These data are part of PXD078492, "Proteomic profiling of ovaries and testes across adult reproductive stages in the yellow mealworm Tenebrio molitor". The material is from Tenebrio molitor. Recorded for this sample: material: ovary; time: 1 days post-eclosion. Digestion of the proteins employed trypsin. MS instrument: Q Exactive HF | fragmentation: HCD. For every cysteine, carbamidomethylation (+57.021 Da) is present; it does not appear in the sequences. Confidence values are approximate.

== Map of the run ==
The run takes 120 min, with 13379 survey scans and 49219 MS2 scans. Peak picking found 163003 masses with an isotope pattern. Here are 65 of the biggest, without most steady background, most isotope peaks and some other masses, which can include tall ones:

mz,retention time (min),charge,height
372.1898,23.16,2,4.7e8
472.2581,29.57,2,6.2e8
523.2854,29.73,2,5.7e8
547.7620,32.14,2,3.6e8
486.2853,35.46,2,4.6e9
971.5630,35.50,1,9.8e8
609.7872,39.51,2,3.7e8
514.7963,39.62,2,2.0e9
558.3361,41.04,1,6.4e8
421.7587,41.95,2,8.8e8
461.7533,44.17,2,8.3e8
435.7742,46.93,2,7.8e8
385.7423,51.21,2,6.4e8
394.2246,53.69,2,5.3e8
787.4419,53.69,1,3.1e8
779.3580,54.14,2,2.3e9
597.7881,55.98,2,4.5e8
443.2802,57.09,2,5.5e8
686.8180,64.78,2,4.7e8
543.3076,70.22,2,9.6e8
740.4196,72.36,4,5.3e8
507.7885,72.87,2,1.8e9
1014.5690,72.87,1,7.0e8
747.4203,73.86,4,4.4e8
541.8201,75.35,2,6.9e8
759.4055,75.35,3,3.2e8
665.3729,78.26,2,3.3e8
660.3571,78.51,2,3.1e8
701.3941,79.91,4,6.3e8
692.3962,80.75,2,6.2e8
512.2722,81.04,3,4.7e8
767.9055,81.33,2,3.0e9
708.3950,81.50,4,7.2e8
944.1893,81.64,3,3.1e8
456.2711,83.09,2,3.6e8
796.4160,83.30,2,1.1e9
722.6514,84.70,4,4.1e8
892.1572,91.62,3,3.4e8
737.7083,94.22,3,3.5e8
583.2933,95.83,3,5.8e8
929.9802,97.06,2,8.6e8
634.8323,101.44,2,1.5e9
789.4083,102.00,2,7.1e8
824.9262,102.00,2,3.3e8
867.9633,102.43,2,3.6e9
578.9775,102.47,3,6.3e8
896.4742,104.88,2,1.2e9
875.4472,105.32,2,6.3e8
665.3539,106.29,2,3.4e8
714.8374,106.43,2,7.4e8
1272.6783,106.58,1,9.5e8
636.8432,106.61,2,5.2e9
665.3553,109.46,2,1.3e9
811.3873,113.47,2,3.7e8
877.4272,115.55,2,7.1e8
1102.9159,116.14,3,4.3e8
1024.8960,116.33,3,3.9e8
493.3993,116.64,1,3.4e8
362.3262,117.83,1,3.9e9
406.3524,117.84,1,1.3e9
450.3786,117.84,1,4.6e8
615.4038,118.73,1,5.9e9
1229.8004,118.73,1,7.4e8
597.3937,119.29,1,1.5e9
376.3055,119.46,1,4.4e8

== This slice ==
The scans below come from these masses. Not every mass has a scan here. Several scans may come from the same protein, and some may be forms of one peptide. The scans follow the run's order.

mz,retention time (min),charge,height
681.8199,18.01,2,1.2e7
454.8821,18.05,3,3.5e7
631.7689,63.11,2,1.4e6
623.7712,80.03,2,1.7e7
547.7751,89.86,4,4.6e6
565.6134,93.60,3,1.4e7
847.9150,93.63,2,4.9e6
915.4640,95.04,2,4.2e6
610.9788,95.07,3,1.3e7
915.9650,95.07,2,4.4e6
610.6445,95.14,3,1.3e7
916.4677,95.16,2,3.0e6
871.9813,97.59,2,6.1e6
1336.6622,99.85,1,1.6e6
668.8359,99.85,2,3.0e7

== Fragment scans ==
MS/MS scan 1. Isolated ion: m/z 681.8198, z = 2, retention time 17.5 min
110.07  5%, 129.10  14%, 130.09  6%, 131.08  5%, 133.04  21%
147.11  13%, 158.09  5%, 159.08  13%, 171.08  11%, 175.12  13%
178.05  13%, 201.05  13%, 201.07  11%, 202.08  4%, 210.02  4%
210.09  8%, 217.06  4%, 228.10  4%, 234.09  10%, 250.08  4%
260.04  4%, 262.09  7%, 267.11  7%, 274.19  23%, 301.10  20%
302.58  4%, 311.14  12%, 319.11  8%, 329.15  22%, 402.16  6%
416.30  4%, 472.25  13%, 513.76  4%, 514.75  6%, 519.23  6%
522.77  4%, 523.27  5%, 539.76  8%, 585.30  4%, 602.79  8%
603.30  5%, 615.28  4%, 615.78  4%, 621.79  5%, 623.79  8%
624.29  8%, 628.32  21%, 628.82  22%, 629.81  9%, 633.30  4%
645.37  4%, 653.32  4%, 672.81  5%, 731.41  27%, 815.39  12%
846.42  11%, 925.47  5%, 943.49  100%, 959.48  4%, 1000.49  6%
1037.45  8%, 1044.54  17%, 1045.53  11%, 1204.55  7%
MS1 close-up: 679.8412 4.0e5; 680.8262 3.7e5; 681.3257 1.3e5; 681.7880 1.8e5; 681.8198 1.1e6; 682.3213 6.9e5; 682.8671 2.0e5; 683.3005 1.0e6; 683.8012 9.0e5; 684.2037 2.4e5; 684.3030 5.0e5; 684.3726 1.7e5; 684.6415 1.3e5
Best candidate: GTCTPDGEELRK (confidence 99%)
Fragment ions: 129.10 = y1-H2O; 130.09 = y1-NH3; 131.08 = a2; 133.04 = imm. C(cam); 147.11 = y1; 159.08 = b2; 234.09 = TC-CO internal; 262.09 = TC internal; 301.10 = b3-H2O; 319.11 = b3; 416.30 = y3; 472.25 = y8++; 513.76 = y9-H2O++; 522.77 = y9++; 523.27 = y9++ iso1; 602.79 = y10++; 653.32 = y11++; 672.81 = precursor-H2O++; 731.41 = y6; 846.42 = y7; 925.47 = y8-H2O; 943.49 = y8; 1044.54 = y9; 1204.55 = y10

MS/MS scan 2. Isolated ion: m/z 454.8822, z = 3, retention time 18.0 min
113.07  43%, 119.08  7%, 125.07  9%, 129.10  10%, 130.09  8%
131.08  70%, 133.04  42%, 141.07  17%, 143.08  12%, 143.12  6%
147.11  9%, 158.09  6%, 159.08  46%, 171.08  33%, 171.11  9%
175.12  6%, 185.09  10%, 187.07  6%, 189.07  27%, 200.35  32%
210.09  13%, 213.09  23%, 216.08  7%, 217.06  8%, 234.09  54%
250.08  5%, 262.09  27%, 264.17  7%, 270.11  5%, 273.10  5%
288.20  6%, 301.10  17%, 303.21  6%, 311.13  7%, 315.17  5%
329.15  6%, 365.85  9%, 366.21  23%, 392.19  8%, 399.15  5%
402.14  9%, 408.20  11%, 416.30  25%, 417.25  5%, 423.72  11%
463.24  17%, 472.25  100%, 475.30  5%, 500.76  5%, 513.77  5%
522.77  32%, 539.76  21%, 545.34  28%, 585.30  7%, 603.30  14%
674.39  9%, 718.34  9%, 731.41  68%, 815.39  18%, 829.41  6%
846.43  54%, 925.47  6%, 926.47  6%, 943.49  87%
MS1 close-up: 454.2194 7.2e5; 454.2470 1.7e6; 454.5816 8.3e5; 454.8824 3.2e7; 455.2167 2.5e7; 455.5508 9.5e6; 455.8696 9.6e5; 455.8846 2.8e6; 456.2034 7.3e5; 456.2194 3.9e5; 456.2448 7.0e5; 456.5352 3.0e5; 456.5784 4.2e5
Same neutral mass as scan 1, at another charge and at about the same time. Shared peaks include that scan's b2, y1, y3, y6, y7, y8, y8++ and y9++.
Best candidate: GTCTPDGEELRK (confidence 99%)
Fragment ions: 129.10 = y1-H2O; 130.09 = y1-NH3; 131.08 = a2; 133.04 = imm. C(cam); 141.07 = b2-H2O; 147.11 = y1; 159.08 = b2; 185.09 = PD-CO internal; 187.07 = GE internal; 213.09 = PD internal; 234.09 = TC-CO internal; 262.09 = TC internal; 264.17 = y4-H2O++; 270.11 = PDG internal; 301.10 = b3-H2O; 303.21 = y2; 366.21 = y6++; 399.15 = PDGE internal; 402.14 = b4-H2O; 416.30 = y3; 423.72 = y7++; 463.24 = y8-H2O++; 472.25 = y8++; 513.77 = y9-H2O++; 522.77 = y9++; 545.34 = y4; 674.39 = y5; 731.41 = y6; 846.43 = y7; 925.47 = y8-H2O; 926.47 = y8-NH3; 943.49 = y8

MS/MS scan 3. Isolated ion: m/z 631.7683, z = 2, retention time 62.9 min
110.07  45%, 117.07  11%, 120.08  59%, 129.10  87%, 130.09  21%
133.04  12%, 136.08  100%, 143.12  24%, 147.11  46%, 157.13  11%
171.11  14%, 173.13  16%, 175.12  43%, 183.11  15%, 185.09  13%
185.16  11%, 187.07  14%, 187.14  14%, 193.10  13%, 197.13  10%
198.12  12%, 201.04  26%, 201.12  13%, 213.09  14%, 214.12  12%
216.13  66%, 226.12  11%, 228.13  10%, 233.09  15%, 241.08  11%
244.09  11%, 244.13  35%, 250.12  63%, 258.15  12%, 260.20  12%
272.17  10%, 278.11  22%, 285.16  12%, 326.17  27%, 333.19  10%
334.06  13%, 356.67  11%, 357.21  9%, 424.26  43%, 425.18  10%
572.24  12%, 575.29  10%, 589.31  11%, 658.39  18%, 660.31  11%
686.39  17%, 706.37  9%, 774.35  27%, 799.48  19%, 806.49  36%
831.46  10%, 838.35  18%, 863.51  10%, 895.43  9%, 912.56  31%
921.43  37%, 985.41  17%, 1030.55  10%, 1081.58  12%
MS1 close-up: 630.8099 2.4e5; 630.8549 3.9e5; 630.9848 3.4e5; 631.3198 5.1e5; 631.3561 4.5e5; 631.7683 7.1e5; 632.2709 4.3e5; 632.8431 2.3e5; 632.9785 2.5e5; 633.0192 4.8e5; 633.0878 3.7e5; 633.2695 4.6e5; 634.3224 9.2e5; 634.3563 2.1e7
Best candidate: NYFNCLM[+15.9949]ER (confidence 90%)
Fragment ions: 120.08 = imm. F; 133.04 = imm. C(cam); 136.08 = imm. Y; 175.12 = y1; 250.12 = a2; 278.11 = b2; 425.18 = b3; 660.31 = y5-CH4SO; 774.35 = y6-CH4SO; 838.35 = y6; 921.43 = y7-CH4SO; 985.41 = y7

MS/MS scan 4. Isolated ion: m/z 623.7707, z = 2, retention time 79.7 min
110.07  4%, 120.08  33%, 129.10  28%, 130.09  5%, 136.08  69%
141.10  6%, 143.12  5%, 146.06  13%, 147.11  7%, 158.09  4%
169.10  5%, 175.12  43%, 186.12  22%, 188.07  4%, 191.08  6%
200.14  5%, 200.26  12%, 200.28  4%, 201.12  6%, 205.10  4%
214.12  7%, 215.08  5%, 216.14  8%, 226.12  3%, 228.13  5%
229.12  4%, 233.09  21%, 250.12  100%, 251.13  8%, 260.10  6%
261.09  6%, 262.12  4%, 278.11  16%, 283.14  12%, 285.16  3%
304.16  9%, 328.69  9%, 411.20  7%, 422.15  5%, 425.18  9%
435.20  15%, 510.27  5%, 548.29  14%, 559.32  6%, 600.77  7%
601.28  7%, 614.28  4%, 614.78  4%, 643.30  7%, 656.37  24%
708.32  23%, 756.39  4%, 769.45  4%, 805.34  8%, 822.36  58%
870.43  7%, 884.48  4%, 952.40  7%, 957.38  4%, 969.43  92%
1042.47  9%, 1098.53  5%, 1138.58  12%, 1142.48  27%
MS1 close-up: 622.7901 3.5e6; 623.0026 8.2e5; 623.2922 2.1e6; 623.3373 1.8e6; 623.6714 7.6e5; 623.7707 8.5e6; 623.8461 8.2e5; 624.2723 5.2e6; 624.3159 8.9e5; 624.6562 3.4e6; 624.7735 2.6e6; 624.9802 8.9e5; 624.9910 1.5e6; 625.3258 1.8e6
Compared with scan 3, the neutral mass is about 16.00 Da lighter. The peaks in common include that scan's b2, b3 and y1. Moved by the same mass: scan 3's y6 to 822.36, y7 to 969.43.
Best candidate: NYFNCLMER (confidence 99%)
Fragment ions: 120.08 = imm. F; 136.08 = imm. Y; 158.09 = y1-NH3; 175.12 = y1; 250.12 = a2; 260.10 = b2-H2O; 261.09 = b2-NH3; 262.12 = FN internal; 278.11 = b2; 304.16 = y2; 422.15 = FNC internal; 425.18 = b3; 435.20 = y3; 548.29 = y4; 708.32 = y5; 805.34 = y6-NH3; 822.36 = y6; 952.40 = y7-NH3; 969.43 = y7

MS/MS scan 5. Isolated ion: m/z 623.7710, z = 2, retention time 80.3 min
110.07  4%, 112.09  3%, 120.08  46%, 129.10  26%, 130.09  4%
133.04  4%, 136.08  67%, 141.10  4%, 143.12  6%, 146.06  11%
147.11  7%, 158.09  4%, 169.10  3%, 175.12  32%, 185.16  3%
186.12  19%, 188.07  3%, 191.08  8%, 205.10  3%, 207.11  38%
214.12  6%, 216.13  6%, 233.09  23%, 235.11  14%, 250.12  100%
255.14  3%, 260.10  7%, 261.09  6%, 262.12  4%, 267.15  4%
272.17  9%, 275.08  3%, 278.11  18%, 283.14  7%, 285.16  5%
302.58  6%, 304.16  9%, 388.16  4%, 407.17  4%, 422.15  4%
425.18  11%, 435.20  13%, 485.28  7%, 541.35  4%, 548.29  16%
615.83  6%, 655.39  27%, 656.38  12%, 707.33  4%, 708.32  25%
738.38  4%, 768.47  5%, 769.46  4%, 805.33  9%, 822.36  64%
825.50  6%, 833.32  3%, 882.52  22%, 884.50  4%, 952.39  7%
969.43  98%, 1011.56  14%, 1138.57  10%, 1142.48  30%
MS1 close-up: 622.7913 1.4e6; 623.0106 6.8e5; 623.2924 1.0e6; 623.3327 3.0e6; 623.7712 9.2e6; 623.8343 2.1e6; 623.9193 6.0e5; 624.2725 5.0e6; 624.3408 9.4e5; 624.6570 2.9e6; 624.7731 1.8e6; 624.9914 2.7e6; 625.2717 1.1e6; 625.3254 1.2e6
Same precursor as scan 4. Recurring here: scan 4's b3, y1, y2, y3, y4, y5, y6 and y7.
Best candidate: NYFNCLMER (confidence 99%)
Fragment ions: 112.09 = imm. R-NH3; 120.08 = imm. F; 133.04 = imm. C(cam); 136.08 = imm. Y; 158.09 = y1-NH3; 175.12 = y1; 250.12 = a2; 260.10 = b2-H2O; 261.09 = b2-NH3; 262.12 = FN internal; 275.08 = NC internal; 278.11 = b2; 304.16 = y2; 388.16 = NCL internal; 407.17 = b3-H2O; 422.15 = FNC internal; 425.18 = b3; 435.20 = y3; 548.29 = y4; 708.32 = y5; 805.33 = y6-NH3; 822.36 = y6; 952.39 = y7-NH3; 969.43 = y7

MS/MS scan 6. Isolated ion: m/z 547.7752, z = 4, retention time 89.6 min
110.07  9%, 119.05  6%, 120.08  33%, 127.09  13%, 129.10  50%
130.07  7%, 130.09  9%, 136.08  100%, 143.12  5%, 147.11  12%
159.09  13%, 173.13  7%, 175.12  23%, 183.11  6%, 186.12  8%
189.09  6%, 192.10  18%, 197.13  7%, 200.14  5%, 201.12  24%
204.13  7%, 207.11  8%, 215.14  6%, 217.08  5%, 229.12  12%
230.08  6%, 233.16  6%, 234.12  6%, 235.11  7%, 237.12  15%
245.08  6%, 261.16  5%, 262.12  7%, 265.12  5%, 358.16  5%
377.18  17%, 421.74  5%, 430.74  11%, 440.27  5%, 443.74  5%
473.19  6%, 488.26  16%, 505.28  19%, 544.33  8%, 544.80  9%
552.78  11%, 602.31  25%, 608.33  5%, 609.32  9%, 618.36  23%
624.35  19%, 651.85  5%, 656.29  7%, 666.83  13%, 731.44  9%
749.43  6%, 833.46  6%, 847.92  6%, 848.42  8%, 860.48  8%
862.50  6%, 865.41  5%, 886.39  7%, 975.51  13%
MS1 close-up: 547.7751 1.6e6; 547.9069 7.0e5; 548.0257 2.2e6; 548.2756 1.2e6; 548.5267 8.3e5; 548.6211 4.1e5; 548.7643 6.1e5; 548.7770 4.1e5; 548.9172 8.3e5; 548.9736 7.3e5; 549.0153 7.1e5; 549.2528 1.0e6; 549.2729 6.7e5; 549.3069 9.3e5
Best candidate: YTTKYDNVDLDEILKSDR (confidence 99%)
Fragment ions: 136.08 = imm. Y; 175.12 = y1; 201.12 = DL-CO internal; 217.08 = DE-CO internal; 229.12 = DL internal; 230.08 = DN internal; 237.12 = a2; 245.08 = DE internal; 265.12 = b2; 358.16 = LDE internal; 377.18 = y3; 421.74 = y7-H2O++; 430.74 = y7++; 473.19 = DLDE internal; 488.26 = y8++; 505.28 = y4; 544.80 = y9++; 602.31 = y10++; 618.36 = y5; 651.85 = y11++; 656.29 = b11-NH3++; 731.44 = y6; 847.92 = y14++; 848.42 = y14++ iso1; 860.48 = y7; 886.39 = b7; 975.51 = y8

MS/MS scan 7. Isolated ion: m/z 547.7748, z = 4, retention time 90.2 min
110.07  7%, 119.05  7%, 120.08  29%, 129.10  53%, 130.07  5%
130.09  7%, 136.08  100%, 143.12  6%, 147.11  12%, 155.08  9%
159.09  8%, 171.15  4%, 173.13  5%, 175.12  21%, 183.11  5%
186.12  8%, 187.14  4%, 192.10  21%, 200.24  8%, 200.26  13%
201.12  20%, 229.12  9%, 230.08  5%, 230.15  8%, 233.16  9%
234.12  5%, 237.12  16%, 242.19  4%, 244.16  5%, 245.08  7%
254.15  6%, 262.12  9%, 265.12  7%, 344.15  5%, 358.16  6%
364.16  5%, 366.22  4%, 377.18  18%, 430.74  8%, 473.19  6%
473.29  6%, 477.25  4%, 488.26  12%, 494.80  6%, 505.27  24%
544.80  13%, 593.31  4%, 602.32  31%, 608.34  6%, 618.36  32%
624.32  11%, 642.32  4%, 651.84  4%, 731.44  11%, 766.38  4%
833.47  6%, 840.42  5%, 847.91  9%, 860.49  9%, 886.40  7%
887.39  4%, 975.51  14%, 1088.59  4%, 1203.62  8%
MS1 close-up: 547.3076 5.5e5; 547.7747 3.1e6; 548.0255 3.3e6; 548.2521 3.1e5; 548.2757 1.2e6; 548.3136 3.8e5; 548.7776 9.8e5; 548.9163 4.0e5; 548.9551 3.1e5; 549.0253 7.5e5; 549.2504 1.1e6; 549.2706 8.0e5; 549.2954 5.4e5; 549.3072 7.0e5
The same precursor as scan 6. Shared peaks include scan 6's y7, y7++, y8, y8++, y9++, y10++, y11++ and y14++.
Best candidate: YTTKYDNVDLDEILKSDR (confidence 99%)
Fragment ions: 136.08 = imm. Y; 175.12 = y1; 201.12 = DL-CO internal; 229.12 = DL internal; 230.08 = DN internal; 230.15 = TK internal; 237.12 = a2; 242.19 = LK internal; 245.08 = DE internal; 265.12 = b2; 344.15 = DLD internal; 358.16 = LDE internal; 366.22 = y6++; 377.18 = y3; 430.74 = y7++; 473.19 = DLDE internal; 488.26 = y8++; 505.27 = y4; 544.80 = y9++; 593.31 = y10-H2O++; 602.32 = y10++; 618.36 = y5; 651.84 = y11++; 731.44 = y6; 766.38 = y13++; 847.91 = y14++; 860.49 = y7; 886.40 = b7; 975.51 = y8; 1088.59 = y9; 1203.62 = y10

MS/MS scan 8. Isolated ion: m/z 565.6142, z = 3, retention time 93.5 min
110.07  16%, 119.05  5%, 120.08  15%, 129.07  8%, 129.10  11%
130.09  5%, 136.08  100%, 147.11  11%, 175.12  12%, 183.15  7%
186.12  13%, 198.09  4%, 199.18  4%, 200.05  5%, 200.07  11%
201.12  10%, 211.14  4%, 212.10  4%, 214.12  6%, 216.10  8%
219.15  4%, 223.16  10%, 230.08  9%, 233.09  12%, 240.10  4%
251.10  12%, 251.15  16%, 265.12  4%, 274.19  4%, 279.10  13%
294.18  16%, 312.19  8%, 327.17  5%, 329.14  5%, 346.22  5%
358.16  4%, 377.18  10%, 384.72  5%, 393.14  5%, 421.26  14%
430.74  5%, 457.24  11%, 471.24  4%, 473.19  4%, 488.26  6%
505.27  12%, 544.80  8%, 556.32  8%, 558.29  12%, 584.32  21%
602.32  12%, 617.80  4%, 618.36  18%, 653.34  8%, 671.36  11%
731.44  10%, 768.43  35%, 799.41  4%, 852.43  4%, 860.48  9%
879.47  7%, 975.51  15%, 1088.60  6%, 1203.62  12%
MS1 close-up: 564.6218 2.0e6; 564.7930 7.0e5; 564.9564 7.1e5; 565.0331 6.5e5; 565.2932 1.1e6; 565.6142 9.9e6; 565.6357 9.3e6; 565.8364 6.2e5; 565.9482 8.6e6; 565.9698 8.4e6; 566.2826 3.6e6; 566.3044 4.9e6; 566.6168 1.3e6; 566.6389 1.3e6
Relative to scan 7, the neutral mass is about 493.25 Da lighter. Recurring here: that scan's y7, y7++, y8, y8++, y9, y9++, y10 and y10++. Moved by the same mass: that scan's b7 to 393.14 (b3 here).
Best candidate: YDNVDLDEILKSDR (confidence 99%)
Fragment ions: 136.08 = imm. Y; 175.12 = y1; 251.10 = a2; 279.10 = b2; 329.14 = DNV internal; 358.16 = LDE internal; 377.18 = y3; 393.14 = b3; 430.74 = y7++; 473.19 = DLDE internal; 488.26 = y8++; 505.27 = y4; 544.80 = y9++; 602.32 = y10++; 618.36 = y5; 731.44 = y6; 860.48 = y7; 975.51 = y8; 1088.60 = y9; 1203.62 = y10
Further peaks fit a co-eluting peptide: HLLGYSQQPLTYFK [z=3] - 147.11 = y1; 251.15 = b2; 294.18 = y2; 421.26 = b4; 457.24 = y3; 558.29 = y4; 584.32 = b5; 768.43 = y6; 799.41 = b7

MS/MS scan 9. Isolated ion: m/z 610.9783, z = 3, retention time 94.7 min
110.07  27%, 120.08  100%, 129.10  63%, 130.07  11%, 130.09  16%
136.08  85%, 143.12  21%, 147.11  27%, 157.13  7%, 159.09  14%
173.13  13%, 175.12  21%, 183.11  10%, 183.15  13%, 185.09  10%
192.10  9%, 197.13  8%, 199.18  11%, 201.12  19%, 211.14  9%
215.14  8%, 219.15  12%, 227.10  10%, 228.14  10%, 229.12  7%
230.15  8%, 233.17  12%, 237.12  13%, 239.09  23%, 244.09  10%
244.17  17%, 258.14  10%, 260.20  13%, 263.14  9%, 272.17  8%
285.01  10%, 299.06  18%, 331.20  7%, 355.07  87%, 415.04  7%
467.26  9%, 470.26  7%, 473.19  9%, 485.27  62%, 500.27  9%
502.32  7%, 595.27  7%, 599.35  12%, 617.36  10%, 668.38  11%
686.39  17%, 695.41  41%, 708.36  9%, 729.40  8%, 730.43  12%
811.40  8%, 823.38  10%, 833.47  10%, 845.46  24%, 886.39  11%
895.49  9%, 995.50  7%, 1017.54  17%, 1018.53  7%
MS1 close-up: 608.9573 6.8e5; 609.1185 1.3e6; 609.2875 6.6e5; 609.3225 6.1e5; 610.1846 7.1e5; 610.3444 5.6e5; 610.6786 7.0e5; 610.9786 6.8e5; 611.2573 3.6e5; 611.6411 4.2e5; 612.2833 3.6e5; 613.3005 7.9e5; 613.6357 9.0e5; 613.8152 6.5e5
Best candidate: YTTKYDNVDLDEILK selected as M+1 (confidence 98%)
Fragment ions: 129.10 = y1-H2O; 130.09 = y1-NH3; 136.08 = imm. Y; 147.11 = y1; 237.12 = a2; 260.20 = y2; 502.32 = y4; 617.36 = y5; 730.43 = y6; 845.46 = y7; 886.39 = b7

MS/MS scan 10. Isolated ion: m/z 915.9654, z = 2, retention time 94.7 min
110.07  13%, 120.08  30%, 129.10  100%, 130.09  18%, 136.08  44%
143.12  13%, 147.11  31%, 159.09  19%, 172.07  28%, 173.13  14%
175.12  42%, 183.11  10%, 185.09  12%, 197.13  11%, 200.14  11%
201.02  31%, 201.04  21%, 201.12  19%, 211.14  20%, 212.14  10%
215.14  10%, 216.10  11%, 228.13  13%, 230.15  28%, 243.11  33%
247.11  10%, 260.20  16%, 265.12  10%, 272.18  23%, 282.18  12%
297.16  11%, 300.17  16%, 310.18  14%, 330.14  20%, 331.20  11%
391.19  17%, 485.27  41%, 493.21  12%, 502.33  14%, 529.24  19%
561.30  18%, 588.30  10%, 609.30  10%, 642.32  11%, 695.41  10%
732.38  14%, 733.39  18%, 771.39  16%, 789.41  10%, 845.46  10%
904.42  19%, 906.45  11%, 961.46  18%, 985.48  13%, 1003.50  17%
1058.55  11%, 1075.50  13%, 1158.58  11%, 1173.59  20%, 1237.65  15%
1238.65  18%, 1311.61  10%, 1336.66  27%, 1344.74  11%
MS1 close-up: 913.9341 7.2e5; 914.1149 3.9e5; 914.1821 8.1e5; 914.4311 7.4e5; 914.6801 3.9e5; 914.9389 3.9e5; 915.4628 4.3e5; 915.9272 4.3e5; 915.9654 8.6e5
Best candidate: YTTKYDNVDLDEILK selected as M+1 (confidence 99%)
Fragment ions: 129.10 = y1-H2O; 130.09 = y1-NH3; 136.08 = imm. Y; 147.11 = y1; 247.11 = b2-H2O; 260.20 = y2; 265.12 = b2; 502.33 = y4; 845.46 = y7; 906.45 = precursor-H2O++; 1173.59 = y10; 1336.66 = y11

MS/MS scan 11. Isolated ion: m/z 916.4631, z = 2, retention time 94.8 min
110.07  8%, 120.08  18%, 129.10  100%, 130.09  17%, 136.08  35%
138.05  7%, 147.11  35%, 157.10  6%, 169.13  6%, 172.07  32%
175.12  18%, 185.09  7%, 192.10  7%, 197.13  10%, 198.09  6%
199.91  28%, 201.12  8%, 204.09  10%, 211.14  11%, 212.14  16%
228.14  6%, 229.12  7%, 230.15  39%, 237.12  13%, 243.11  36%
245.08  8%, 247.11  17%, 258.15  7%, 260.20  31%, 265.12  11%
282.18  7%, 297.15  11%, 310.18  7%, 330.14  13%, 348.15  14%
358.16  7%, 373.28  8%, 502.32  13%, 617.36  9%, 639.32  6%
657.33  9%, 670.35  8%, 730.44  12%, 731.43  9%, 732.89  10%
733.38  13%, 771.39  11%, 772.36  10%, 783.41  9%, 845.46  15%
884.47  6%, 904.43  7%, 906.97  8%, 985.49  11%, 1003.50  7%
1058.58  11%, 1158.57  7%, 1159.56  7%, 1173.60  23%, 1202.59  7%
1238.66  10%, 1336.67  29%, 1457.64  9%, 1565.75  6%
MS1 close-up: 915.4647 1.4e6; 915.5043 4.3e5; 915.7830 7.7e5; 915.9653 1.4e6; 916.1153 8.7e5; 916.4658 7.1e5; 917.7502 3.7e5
Best candidate: YTTKYDNVDLDEILK selected as M+2 (confidence 99%)
Fragment ions: 129.10 = y1-H2O; 130.09 = y1-NH3; 136.08 = imm. Y; 147.11 = y1; 237.12 = a2; 247.11 = b2-H2O; 260.20 = y2; 265.12 = b2; 348.15 = b3-H2O; 358.16 = LDE internal; 373.28 = y3; 502.32 = y4; 617.36 = y5; 639.32 = b5-H2O; 657.33 = b5; 730.44 = y6; 732.89 = y12++; 733.38 = y12++ iso1; 772.36 = b6; 783.41 = y13++; 845.46 = y7; 1058.58 = y9; 1173.60 = y10; 1336.67 = y11; 1457.64 = b12

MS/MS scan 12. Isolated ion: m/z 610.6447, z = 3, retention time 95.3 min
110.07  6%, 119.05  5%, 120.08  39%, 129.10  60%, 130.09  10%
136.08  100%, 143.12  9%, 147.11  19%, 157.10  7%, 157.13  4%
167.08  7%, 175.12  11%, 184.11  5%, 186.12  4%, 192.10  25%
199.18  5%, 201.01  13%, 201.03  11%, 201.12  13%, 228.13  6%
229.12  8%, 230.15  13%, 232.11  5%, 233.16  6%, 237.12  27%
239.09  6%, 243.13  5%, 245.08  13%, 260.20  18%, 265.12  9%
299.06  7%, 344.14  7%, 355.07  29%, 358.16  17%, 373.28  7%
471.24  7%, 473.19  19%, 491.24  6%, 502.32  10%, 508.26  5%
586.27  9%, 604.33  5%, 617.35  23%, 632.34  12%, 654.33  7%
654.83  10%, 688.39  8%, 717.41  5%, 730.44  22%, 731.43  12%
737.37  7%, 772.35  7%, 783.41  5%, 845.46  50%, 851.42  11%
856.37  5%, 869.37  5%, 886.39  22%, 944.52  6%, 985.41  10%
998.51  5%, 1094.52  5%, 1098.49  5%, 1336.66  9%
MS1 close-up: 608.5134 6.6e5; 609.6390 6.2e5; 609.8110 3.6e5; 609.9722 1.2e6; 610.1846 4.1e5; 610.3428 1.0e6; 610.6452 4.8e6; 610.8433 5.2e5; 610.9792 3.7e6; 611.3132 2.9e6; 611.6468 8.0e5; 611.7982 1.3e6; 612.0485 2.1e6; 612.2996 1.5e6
Relative to scan 7, the neutral mass is about 358.16 Da lighter. Shared peaks include scan 7's b2 and b7. Shifted by that mass: that scan's y4 to 147.11 (y1 here), y5 to 260.20 (y2 here), y6 to 373.28 (y3 here), y7 to 502.32 (y4 here), y8 to 617.35 (y5 here).
Best candidate: YTTKYDNVDLDEILK (confidence 99%)
Fragment ions: 129.10 = y1-H2O; 130.09 = y1-NH3; 136.08 = imm. Y; 147.11 = y1; 201.12 = DL-CO internal; 229.12 = DL internal; 230.15 = TK internal; 237.12 = a2; 243.13 = EI internal; 245.08 = DE internal; 260.20 = y2; 265.12 = b2; 358.16 = LDE internal; 373.28 = y3; 471.24 = LDEI internal; 473.19 = DLDE internal; 502.32 = y4; 617.35 = y5; 730.44 = y6; 772.35 = b6; 783.41 = y13++; 845.46 = y7; 869.37 = b7-NH3; 886.39 = b7; 944.52 = y8; 1336.66 = y11

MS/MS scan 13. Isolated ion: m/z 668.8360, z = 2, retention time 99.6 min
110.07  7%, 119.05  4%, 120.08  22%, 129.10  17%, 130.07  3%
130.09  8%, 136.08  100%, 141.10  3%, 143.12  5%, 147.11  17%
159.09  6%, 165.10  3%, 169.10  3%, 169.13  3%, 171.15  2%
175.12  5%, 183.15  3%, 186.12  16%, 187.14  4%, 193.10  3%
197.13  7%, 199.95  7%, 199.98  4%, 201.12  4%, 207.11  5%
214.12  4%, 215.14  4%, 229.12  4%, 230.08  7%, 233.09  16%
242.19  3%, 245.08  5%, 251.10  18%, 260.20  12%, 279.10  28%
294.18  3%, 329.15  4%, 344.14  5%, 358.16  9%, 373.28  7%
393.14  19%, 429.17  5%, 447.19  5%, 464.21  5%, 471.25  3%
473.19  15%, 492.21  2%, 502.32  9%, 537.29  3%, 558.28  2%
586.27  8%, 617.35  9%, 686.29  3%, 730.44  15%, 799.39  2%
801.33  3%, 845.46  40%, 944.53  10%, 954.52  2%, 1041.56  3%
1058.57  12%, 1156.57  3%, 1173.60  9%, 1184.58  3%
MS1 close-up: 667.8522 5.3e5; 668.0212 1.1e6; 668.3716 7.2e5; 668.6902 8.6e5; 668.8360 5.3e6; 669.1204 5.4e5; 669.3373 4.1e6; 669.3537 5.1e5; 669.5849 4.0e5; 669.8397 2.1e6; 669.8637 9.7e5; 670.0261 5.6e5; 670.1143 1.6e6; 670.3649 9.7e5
Against scan 8, this peptide measures about 358.16 Da lighter. The peaks in common include that scan's b2 and b3. Shifted by that mass: that scan's y4 to 147.11 (y1 here), y5 to 260.20 (y2 here), y6 to 373.28 (y3 here), y7 to 502.32 (y4 here), y8 to 617.35 (y5 here).
Best candidate: YDNVDLDEILK (confidence 99%)
Fragment ions: 129.10 = y1-H2O; 130.09 = y1-NH3; 136.08 = imm. Y; 147.11 = y1; 186.12 = NV-CO internal; 201.12 = DL-CO internal; 214.12 = NV internal; 229.12 = DL internal; 230.08 = DN internal; 242.19 = y2-H2O; 245.08 = DE internal; 251.10 = a2; 260.20 = y2; 279.10 = b2; 329.15 = DNV internal; 344.14 = DLD internal; 358.16 = LDE internal; 373.28 = y3; 393.14 = b3; 464.21 = a4; 471.25 = LDEI internal; 473.19 = DLDE internal; 492.21 = b4; 502.32 = y4; 617.35 = y5; 730.44 = y6; 845.46 = y7; 944.53 = y8; 1041.56 = y9-NH3; 1058.57 = y9; 1156.57 = y10-NH3; 1173.60 = y10

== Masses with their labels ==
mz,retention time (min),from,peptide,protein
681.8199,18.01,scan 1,GTCTPDGEELRK,Chemosensory protein CSP9 mRNA (A0A0C5DMM7)
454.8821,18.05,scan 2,GTCTPDGEELRK,Chemosensory protein CSP9 mRNA (A0A0C5DMM7)
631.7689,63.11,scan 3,NYFNCLM[+15.9949]ER,Chemosensory protein CSP9 mRNA (A0A0C5DMM7)
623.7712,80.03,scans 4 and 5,NYFNCLMER,Chemosensory protein CSP9 mRNA (A0A0C5DMM7)
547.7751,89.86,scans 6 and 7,YTTKYDNVDLDEILKSDR,Chemosensory protein CSP9 mRNA (A0A0C5DMM7)
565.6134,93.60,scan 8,YDNVDLDEILKSDR,Chemosensory protein CSP9 mRNA (A0A0C5DMM7)
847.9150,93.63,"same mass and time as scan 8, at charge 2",YDNVDLDEILKSDR,Chemosensory protein CSP9 mRNA (A0A0C5DMM7)
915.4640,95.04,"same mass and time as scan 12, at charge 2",YTTKYDNVDLDEILK,Chemosensory protein CSP9 mRNA (A0A0C5DMM7)
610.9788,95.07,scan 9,YTTKYDNVDLDEILK selected as M+1,Chemosensory protein CSP9 mRNA (A0A0C5DMM7)
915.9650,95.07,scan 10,YTTKYDNVDLDEILK selected as M+1,Chemosensory protein CSP9 mRNA (A0A0C5DMM7)
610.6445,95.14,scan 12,YTTKYDNVDLDEILK,Chemosensory protein CSP9 mRNA (A0A0C5DMM7)
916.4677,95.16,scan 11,YTTKYDNVDLDEILK selected as M+2,Chemosensory protein CSP9 mRNA (A0A0C5DMM7)
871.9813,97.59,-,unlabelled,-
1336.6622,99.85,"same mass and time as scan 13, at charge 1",YDNVDLDEILK,Chemosensory protein CSP9 mRNA (A0A0C5DMM7)
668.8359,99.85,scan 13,YDNVDLDEILK,Chemosensory protein CSP9 mRNA (A0A0C5DMM7)

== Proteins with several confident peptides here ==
- Scans 1, 2, 3, 4, 5, 6, 7, 8, 9, 10, 11, 12 and 13: 6 peptides of Chemosensory protein CSP9 mRNA (GEV33_003106, A0A0C5DMM7). These scans cover residues 24-41 and 45-65 of its 129 residues.